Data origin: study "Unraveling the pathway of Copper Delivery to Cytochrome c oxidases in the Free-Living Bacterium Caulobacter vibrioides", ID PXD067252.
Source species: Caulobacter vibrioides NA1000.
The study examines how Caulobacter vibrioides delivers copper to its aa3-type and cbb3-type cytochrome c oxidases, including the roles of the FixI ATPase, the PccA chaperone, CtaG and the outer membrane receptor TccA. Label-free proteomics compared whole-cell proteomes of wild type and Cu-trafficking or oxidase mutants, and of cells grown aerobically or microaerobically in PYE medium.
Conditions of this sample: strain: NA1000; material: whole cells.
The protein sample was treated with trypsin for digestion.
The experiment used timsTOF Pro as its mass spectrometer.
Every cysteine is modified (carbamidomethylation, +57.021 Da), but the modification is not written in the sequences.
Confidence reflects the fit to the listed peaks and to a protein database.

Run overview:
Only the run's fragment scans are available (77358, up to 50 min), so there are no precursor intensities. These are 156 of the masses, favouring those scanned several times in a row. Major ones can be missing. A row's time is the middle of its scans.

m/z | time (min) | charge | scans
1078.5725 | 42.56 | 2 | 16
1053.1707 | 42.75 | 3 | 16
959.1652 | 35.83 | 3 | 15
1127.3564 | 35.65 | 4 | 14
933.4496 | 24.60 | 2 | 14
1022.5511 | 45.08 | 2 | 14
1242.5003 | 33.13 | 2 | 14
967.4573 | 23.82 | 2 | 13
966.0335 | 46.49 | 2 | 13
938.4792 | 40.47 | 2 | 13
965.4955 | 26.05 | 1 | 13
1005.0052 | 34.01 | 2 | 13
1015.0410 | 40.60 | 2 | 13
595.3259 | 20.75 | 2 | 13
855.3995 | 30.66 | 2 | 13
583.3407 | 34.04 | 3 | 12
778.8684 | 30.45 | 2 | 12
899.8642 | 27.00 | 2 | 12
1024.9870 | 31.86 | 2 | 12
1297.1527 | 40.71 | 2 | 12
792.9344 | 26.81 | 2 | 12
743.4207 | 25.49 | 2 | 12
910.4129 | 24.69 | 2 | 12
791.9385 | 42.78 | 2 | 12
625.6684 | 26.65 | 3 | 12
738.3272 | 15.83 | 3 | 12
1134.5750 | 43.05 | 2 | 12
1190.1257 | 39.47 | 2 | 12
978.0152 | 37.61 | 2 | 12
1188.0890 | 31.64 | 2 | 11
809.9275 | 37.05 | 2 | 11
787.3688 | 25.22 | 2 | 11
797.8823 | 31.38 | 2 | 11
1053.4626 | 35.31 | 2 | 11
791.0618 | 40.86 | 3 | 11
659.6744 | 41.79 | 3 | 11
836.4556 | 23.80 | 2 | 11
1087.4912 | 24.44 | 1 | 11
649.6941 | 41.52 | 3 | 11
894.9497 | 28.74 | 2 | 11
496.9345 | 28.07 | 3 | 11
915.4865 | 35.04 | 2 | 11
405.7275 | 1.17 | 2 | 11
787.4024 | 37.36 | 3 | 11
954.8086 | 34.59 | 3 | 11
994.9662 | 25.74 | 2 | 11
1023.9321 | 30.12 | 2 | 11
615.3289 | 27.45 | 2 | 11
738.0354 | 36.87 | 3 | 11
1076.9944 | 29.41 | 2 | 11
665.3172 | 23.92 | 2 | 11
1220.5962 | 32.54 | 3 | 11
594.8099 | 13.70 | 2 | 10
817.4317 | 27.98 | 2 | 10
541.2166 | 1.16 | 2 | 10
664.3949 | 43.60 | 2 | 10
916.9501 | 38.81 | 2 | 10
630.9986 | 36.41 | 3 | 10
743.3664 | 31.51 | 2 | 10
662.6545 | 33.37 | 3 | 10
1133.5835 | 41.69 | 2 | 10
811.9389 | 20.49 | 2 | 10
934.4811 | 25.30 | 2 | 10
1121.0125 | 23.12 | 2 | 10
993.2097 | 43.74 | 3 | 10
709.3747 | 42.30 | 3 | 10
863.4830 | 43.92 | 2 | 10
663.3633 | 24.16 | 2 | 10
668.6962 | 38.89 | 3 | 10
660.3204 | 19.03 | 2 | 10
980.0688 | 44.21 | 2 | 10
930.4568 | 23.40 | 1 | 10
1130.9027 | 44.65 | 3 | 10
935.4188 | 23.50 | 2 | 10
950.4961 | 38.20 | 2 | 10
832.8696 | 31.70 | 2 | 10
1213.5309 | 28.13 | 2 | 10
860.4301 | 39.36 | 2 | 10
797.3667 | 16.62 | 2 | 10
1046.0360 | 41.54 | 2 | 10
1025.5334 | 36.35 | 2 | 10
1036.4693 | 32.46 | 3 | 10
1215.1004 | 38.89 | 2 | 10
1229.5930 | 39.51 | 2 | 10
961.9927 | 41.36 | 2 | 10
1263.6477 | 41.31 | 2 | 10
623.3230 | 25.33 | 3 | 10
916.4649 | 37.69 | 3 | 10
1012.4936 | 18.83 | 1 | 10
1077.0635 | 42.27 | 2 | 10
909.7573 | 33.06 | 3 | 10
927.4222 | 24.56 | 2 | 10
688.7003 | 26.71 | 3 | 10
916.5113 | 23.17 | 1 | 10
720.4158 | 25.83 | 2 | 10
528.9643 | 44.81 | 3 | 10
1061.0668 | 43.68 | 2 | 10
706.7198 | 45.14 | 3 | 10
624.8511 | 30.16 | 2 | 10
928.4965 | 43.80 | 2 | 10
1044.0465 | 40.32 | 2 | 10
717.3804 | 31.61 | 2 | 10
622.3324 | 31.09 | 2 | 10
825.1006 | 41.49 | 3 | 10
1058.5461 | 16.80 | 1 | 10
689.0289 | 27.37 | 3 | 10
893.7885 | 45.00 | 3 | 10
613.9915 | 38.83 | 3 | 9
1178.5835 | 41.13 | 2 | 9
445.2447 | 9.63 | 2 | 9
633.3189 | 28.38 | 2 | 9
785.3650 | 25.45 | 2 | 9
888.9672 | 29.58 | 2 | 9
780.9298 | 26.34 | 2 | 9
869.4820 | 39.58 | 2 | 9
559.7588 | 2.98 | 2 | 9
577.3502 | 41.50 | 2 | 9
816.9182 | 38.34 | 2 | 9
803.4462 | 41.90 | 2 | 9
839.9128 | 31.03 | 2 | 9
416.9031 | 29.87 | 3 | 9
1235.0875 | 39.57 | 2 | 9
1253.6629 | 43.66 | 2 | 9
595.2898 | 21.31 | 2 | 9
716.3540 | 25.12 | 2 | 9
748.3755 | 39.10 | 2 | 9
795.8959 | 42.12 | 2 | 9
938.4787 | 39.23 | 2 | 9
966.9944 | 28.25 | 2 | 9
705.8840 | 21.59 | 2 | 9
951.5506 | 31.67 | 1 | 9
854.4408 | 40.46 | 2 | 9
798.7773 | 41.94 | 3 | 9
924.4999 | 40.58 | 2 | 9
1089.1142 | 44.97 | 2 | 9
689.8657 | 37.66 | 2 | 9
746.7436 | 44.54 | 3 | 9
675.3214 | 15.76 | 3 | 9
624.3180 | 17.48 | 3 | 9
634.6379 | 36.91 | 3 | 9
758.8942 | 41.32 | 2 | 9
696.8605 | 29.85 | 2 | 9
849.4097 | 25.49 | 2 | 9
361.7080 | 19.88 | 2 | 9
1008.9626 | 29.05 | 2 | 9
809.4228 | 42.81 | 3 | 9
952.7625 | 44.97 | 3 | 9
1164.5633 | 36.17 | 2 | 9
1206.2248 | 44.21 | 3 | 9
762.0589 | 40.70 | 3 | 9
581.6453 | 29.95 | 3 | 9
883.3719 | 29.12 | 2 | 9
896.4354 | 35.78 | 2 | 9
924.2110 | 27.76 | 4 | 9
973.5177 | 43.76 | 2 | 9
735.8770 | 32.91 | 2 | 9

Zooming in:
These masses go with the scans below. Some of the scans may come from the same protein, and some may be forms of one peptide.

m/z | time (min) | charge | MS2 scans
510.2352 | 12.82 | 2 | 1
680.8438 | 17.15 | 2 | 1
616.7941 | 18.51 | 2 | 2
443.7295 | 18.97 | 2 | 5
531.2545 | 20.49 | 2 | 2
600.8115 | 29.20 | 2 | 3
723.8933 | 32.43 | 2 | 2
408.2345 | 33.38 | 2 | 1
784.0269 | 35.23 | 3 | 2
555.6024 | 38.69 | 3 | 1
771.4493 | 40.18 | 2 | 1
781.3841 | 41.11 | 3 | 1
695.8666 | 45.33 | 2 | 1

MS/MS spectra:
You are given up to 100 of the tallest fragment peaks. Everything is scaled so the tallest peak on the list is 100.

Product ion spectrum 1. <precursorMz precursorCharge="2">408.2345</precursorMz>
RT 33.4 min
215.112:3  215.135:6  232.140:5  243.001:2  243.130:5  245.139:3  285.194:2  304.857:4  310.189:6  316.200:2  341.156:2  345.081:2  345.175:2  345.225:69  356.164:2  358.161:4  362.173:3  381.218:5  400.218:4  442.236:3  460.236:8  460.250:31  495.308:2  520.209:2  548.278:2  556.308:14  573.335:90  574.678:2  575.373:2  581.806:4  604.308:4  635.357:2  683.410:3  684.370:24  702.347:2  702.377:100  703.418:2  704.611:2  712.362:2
Ion assignments:
ion	m/z
y2	232.140
y3	345.225
y4	460.250
y5	573.335
y6	702.377
y2-NH3	215.112
y4-H2O	442.236
y5-NH3	556.308
y6-H2O	684.370
int. ELD	358.161
What it could be:
#1 LELDLGR [very high, 99%]
Source protein: Tetratricopeptide repeat family protein (CCNA_01479, A0A0H3C7F9)

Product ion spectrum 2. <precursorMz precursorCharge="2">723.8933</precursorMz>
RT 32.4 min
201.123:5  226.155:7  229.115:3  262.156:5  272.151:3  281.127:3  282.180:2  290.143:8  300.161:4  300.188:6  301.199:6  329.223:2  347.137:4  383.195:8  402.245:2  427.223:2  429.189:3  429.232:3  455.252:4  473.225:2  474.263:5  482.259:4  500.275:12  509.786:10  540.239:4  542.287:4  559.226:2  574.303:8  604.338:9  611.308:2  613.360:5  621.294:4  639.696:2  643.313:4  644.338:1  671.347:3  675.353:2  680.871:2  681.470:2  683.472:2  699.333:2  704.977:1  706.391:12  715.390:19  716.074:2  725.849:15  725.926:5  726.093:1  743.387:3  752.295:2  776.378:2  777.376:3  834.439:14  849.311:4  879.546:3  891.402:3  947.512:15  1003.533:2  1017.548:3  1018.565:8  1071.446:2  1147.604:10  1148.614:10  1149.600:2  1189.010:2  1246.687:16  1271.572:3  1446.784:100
Ion assignments:
ion	m/z
y2	290.143
y5	604.338
y7	834.439
y8	947.512
y8++	474.263
y9	1018.565
y9++	509.786
y10	1147.604
y10++	574.303
y11	1246.687
b2	201.123
b3	300.188
b4	429.232
b5	500.275
b6	613.360
b3-H2O	282.180
b5-H2O	482.259
prec-NH3++	715.390
prec	1446.784
y10 13C	1148.614
What it could be:
#1 SLVEALETSKVDR [very high, 99%]
Source protein: Tetratricopeptide repeat family protein (CCNA_01479, A0A0H3C7F9)

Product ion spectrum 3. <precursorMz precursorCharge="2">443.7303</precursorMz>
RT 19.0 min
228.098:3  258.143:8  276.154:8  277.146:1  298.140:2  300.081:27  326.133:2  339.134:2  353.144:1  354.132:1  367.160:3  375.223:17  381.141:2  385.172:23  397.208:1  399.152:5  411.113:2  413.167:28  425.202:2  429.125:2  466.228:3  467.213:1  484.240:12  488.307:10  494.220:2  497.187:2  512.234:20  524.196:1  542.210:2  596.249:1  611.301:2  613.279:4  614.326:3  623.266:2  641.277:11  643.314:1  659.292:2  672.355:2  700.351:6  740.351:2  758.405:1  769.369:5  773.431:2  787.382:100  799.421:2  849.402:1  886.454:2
Ion assignments: none
What it could be: no peptide assigned

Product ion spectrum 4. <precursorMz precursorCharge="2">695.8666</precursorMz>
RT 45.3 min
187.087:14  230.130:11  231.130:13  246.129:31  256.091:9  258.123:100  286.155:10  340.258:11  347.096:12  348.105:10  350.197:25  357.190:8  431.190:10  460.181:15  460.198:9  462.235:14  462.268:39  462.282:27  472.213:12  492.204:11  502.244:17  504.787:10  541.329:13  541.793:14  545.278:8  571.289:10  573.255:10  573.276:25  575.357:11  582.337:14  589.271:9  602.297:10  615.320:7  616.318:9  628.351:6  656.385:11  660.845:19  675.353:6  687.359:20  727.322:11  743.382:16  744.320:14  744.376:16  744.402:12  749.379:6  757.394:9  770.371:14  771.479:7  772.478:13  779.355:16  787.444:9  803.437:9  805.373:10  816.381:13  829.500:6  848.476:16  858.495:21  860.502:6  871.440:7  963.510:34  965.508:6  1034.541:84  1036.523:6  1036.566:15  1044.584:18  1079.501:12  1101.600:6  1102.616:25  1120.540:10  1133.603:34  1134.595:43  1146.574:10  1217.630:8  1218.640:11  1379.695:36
Ion assignments:
ion	m/z
y4	462.268
y5	575.357
y7	848.476
y8	963.510
y9	1034.541
y10	1133.603
b2	258.123
b3	357.190
b7	816.381
a2	230.130
prec-NH3++	687.359
int. LLL	340.258
What it could be:
#1 AWVADCLLLMAK [very high, 99%]
Source protein: Tetratricopeptide repeat family protein (CCNA_01479, A0A0H3C7F9)

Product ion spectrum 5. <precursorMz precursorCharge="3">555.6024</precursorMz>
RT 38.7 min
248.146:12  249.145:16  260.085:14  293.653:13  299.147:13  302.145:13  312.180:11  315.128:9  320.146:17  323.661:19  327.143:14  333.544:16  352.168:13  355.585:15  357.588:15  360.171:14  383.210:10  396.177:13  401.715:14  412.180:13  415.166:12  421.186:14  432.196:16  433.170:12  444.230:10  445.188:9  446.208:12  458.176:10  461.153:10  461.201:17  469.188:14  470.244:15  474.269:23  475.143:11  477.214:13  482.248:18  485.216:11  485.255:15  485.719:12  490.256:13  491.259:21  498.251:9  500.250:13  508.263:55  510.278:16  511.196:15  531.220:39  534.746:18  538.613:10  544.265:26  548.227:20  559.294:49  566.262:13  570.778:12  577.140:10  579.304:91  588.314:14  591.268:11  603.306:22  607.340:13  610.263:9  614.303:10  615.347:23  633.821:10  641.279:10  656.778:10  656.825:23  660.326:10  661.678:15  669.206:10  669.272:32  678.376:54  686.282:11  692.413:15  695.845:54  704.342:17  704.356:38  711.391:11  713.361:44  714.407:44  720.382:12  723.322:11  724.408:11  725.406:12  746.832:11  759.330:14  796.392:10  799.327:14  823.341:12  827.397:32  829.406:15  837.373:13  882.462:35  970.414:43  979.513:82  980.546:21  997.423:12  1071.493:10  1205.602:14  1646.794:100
Ion assignments:
ion	m/z
y3	508.263
y4	579.304
y5	678.376
y7	882.462
y8	979.513
y8++	490.256
y12++	704.356
b3	315.128
b6	686.282
y12-NH3++	695.845
b5-H2O	531.220
b6-NH3	669.272
b8-NH3	823.341
b8-NH3++	412.180
b9-NH3	970.414
b9-H2O++	485.216
b10-H2O++	534.746
b9-H2O++ 13C	485.719
What it could be:
#1 QEGYAHPGFVAFWR [very high, 99%]
Source protein: Tetratricopeptide repeat family protein (CCNA_01479, A0A0H3C7F9)

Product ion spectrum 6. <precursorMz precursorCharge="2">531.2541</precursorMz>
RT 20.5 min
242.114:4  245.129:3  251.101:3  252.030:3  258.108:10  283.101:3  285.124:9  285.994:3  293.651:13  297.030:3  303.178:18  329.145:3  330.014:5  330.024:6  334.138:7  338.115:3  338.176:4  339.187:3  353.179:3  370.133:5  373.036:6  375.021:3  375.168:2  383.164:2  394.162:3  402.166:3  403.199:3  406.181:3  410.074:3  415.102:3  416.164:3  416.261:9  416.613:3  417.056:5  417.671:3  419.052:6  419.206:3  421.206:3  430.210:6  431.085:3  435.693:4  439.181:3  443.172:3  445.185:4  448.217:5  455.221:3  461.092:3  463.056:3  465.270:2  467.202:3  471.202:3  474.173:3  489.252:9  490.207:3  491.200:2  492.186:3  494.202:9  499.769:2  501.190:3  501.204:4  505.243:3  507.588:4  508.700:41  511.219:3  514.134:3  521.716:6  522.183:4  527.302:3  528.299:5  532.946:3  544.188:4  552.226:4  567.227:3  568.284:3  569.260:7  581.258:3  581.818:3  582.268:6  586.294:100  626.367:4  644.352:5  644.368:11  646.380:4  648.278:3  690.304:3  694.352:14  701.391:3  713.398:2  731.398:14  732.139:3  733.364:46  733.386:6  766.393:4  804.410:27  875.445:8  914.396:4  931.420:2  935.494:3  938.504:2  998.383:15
Ion assignments:
ion	m/z
y2	303.178
y5	586.294
y5++	293.651
y6	733.364
y8	875.445
b3	258.108
b4	329.145
y5-H2O	568.284
What it could be:
#1 GEAAFPADQR [very high, 99%]
Source protein: Tetratricopeptide repeat family protein (CCNA_01479, A0A0H3C7F9)

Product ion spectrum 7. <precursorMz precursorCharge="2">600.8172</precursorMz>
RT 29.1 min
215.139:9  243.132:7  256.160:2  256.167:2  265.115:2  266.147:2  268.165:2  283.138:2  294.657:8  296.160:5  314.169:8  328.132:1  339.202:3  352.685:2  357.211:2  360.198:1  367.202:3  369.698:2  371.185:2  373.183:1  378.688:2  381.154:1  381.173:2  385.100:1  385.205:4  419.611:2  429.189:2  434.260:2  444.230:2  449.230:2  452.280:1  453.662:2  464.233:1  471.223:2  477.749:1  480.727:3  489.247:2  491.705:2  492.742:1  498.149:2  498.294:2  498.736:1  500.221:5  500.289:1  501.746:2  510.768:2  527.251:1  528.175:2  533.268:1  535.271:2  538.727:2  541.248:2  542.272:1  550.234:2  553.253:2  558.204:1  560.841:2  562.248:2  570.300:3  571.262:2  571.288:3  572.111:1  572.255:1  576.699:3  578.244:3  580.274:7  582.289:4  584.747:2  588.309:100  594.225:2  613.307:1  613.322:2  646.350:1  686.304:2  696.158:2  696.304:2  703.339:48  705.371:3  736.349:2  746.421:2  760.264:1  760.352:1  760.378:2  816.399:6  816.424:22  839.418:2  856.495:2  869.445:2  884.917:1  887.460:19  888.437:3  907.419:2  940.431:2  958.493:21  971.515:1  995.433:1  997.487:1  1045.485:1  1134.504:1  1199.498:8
Ion assignments:
ion	m/z
y5	588.309
y5++	294.657
y6	703.339
y7	816.424
y8	887.460
y8++	444.230
y9	958.493
b2	243.132
b3	314.169
b4	385.205
b5	498.294
b6	613.322
y3-NH3	373.183
y5-H2O	570.300
y5-NH3	571.288
y6-NH3	686.304
y8-H2O	869.445
b3-H2O	296.160
b4-H2O	367.202
a2	215.139
a4	357.211
int. LAA	256.167
What it could be:
#1 ELAALDPTNTR [very high, 99%]
Source protein: Tetratricopeptide repeat family protein (CCNA_01479, A0A0H3C7F9)

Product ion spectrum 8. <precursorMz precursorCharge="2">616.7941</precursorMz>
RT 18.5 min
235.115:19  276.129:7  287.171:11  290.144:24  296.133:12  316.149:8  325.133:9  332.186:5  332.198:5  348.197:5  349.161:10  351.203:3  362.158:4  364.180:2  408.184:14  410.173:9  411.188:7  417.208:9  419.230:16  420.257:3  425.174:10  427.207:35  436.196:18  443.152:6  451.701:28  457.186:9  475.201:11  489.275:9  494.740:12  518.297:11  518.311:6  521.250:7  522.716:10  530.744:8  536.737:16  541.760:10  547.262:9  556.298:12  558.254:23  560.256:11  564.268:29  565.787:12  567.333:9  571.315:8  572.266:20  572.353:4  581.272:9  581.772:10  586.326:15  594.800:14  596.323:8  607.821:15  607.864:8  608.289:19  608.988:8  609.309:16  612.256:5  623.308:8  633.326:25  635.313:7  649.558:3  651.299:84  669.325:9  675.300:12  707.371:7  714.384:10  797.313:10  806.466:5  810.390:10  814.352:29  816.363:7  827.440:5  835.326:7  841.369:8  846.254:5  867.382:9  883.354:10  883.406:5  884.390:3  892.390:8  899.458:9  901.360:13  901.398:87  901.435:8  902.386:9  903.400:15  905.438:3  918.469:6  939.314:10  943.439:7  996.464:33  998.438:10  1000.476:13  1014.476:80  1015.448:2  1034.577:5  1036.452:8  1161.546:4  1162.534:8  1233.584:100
Ion assignments:
ion	m/z
y2	290.144
y3	427.207
y4	564.268
y5	651.299
y6	814.352
y7	901.398
y8	1014.476
y9	1161.546
y9++	581.272
b3	332.198
b4	419.230
b6	669.325
b8	943.439
y3-NH3	410.173
y8-H2O	996.464
y9-H2O++	572.266
prec-NH3++	608.289
int. SHH	362.158
y9++ 13C	581.772
What it could be:
#1 AFISYSHHDR [very high, 99%]
Source protein: Tetratricopeptide repeat family protein (CCNA_01479, A0A0H3C7F9)

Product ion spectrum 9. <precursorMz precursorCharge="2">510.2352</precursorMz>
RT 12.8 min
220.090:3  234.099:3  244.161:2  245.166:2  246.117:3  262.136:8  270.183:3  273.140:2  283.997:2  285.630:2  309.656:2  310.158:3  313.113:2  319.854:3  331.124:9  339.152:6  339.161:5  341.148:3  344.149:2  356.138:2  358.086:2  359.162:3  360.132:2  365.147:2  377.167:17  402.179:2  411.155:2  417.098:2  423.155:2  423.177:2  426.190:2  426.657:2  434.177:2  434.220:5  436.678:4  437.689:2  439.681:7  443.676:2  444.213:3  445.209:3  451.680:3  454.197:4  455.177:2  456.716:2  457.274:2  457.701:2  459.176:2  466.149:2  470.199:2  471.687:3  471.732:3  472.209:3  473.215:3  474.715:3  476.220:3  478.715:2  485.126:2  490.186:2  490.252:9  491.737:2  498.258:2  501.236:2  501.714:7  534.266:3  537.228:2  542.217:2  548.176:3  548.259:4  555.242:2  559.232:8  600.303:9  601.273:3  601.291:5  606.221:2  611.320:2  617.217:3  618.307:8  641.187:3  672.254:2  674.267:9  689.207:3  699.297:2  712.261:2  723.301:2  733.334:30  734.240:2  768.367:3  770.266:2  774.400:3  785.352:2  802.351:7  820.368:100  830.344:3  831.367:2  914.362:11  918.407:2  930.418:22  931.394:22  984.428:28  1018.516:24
Ion assignments:
ion	m/z
y2	262.136
y3	377.167
y4	490.252
y5	618.307
y5++	309.656
y6	733.334
y7	820.368
y8++	474.715
y3-H2O	359.162
y5-H2O	600.303
y5-NH3	601.291
y7-H2O	802.351
y7-NH3++	402.179
y8-H2O	930.418
y8-NH3	931.394
prec-H2O++	501.236
prec-NH3++	501.714
int. QSD-H2O	313.113
int. QSD	331.124
What it could be:
#1 AQSDQLDDK [very high, 99%]
Source protein: Tetratricopeptide repeat family protein (CCNA_01479, A0A0H3C7F9)

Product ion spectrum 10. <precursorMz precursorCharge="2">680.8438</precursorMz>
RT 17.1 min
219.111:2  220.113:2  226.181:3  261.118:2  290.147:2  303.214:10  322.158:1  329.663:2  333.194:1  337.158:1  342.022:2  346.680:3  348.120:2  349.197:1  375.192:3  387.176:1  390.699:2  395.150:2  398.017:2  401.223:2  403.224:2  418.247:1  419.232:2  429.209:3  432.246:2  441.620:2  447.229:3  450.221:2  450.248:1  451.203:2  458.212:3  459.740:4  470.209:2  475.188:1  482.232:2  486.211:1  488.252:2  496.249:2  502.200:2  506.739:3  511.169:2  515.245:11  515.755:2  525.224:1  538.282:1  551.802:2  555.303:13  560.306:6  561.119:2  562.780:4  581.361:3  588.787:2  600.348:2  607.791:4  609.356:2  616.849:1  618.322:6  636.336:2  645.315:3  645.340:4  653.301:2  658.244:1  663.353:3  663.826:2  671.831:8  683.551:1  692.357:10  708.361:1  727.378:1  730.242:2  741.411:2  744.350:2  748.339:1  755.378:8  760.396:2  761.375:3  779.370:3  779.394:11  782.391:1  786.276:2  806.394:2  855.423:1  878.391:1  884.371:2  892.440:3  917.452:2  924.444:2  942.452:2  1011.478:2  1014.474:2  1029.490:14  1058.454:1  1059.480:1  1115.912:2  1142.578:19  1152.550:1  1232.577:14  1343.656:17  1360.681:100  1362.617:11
Relative to scan 8, the neutral mass is about 128.10 Da heavier. Recurring here: scan 8's b4. Moved by the same mass: that scan's y2 to 418.247 (y3 here), y3 to 555.303 (y4 here), y4 to 692.357 (y5 here), y5 to 779.394 (y6 here), y6 to 942.452 (y7 here).
Ion assignments:
ion	m/z
y2	303.214
y3	418.247
y4	555.303
y5	692.357
y5++	346.680
y6	779.394
y7	942.452
y8	1029.490
y8++	515.245
y9	1142.578
y10++	645.315
b2	219.111
b4	419.232
b7	806.394
b9	1058.454
b10++	607.791
y4-NH3	538.282
y6-H2O	761.375
y7-H2O	924.444
y8-H2O	1011.478
y8-NH3++	506.739
y9-H2O++	562.780
b4-H2O	401.223
prec-H2O++	671.831
prec	1360.681
int. YSHH	525.224
What it could be:
#1 AFISYSHHDRK [very high, 99%]
Source protein: Tetratricopeptide repeat family protein (CCNA_01479, A0A0H3C7F9)

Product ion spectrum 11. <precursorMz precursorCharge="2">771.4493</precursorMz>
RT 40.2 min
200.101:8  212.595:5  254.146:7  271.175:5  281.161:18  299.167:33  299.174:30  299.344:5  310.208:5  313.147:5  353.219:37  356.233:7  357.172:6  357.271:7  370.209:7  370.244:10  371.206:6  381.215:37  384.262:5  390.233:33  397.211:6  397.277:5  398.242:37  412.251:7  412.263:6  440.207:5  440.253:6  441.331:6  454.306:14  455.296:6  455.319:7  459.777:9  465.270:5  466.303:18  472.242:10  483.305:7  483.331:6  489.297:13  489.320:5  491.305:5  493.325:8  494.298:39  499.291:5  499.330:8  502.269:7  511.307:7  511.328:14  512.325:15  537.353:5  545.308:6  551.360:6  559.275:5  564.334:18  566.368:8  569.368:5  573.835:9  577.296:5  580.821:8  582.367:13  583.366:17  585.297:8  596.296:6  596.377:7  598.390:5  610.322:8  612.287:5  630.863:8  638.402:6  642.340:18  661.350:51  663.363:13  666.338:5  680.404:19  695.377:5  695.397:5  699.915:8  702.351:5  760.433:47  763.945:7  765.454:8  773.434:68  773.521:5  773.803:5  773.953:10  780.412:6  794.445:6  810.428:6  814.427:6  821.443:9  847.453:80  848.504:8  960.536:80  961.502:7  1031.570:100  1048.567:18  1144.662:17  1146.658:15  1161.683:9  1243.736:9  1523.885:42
Ion assignments:
ion	m/z
y4	390.233
y5	489.297
y7	661.350
y8	760.433
y9	847.453
y10	960.536
y11	1031.570
y12	1144.662
y13	1243.736
b2	200.101
b3	299.174
b4	398.242
b5	511.328
b6	582.367
b3-H2O	281.161
b4-NH3	381.215
b5-NH3	494.298
b8-NH3	765.454
a3	271.175
a4	370.244
a5	483.331
What it could be:
#1 QAVVLALSVGDVATAK [very high, 99%]
Source protein: Tetratricopeptide repeat family protein (CCNA_01479, A0A0H3C7F9)

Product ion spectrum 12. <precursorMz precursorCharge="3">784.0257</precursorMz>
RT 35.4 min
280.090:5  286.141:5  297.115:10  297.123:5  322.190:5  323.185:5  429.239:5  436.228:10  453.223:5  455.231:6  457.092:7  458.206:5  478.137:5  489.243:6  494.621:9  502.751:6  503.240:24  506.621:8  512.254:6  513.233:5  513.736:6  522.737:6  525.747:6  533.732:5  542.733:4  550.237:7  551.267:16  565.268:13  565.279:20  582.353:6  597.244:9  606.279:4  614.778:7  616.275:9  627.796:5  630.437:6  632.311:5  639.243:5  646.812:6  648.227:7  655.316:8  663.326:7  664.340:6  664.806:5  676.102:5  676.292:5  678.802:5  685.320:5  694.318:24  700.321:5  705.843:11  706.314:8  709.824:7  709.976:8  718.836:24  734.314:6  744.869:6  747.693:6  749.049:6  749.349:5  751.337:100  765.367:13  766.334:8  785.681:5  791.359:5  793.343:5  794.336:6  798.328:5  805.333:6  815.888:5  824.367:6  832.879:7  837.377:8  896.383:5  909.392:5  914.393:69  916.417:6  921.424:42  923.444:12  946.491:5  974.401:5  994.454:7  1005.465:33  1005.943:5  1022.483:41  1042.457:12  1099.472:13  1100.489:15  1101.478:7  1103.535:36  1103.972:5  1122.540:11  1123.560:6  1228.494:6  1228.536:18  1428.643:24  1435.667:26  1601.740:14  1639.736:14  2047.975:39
Ion assignments: none
What it could be: unidentified

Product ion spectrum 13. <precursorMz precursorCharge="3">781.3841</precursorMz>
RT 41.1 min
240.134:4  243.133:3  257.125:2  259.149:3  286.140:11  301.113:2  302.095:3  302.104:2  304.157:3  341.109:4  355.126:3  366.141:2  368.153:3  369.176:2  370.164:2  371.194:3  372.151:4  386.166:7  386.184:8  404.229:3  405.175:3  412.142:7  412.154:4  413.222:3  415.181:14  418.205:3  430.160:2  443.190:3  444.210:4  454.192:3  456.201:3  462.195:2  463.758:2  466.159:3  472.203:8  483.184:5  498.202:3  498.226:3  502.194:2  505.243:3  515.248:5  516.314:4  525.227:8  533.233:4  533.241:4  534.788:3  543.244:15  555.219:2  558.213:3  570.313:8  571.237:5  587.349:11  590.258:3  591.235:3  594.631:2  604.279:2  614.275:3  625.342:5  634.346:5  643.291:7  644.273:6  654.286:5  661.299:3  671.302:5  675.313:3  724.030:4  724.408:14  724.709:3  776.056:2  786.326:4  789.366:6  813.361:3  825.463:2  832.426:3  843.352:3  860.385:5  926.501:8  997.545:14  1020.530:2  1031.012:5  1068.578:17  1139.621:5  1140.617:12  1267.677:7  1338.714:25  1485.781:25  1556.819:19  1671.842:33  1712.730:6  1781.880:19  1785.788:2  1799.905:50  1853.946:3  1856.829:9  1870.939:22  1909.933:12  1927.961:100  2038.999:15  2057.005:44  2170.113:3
Ion assignments:
ion	m/z
y2	304.157
y4	516.314
y5	587.349
y6	724.408
y7	825.463
y8	926.501
y8++	463.758
y9	997.545
y10	1068.578
y10++	534.788
y11	1139.621
y11++	570.313
y12	1267.677
y12++	634.346
y13	1338.714
y14	1485.781
y15	1556.819
y16	1671.842
y17	1799.905
y18	1870.939
y19	1927.961
y20	2057.005
y21	2170.113
y21+++	724.030
b3	286.140
b4	415.181
b5	472.203
b6	543.244
b7	671.302
b8	786.326
b21	2038.999
y7-H2O++	404.229
y12-H2O++	625.342
y17-H2O	1781.880
y19-H2O	1909.933
b5-H2O	454.192
b6-H2O	525.227
a5	444.210
a6	515.248
int. LE	243.133
int. GAQ	257.125
int. LEGA	371.194
int. GAQD	372.151
int. EGAQ	386.166
int. DAFA	405.175
int. QDAF	462.195
What it could be:
#1 GDLEGAQDAFAQAAATTHALVER [very high, 99%]
Source protein: Tetratricopeptide repeat family protein (CCNA_01479, A0A0H3C7F9)

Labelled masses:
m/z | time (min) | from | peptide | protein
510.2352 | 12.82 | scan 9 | AQSDQLDDK | Tetratricopeptide repeat family protein (A0A0H3C7F9)
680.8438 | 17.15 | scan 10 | AFISYSHHDRK | Tetratricopeptide repeat family protein (A0A0H3C7F9)
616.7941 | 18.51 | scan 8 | AFISYSHHDR | Tetratricopeptide repeat family protein (A0A0H3C7F9)
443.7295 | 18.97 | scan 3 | not assigned | -
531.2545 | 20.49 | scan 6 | GEAAFPADQR | Tetratricopeptide repeat family protein (A0A0H3C7F9)
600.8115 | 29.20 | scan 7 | ELAALDPTNTR | Tetratricopeptide repeat family protein (A0A0H3C7F9)
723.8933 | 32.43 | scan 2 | SLVEALETSKVDR | Tetratricopeptide repeat family protein (A0A0H3C7F9)
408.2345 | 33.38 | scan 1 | LELDLGR | Tetratricopeptide repeat family protein (A0A0H3C7F9)
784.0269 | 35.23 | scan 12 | not assigned | -
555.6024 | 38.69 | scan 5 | QEGYAHPGFVAFWR | Tetratricopeptide repeat family protein (A0A0H3C7F9)
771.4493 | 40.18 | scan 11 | QAVVLALSVGDVATAK | Tetratricopeptide repeat family protein (A0A0H3C7F9)
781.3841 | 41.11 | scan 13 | GDLEGAQDAFAQAAATTHALVER | Tetratricopeptide repeat family protein (A0A0H3C7F9)
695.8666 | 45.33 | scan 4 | AWVADCLLLMAK | Tetratricopeptide repeat family protein (A0A0H3C7F9)

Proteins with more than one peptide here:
- Scans 1, 2, 4, 5, 6, 7, 8, 9, 10, 11 and 13: 11 peptides of Tetratricopeptide repeat family protein (CCNA_01479, A0A0H3C7F9). These scans cover residues 9-19, 257-265, 285-307, 419-430, 448-457, 472-478, 495-505, 564-579, 584-596 and 660-673 of its 687 residues.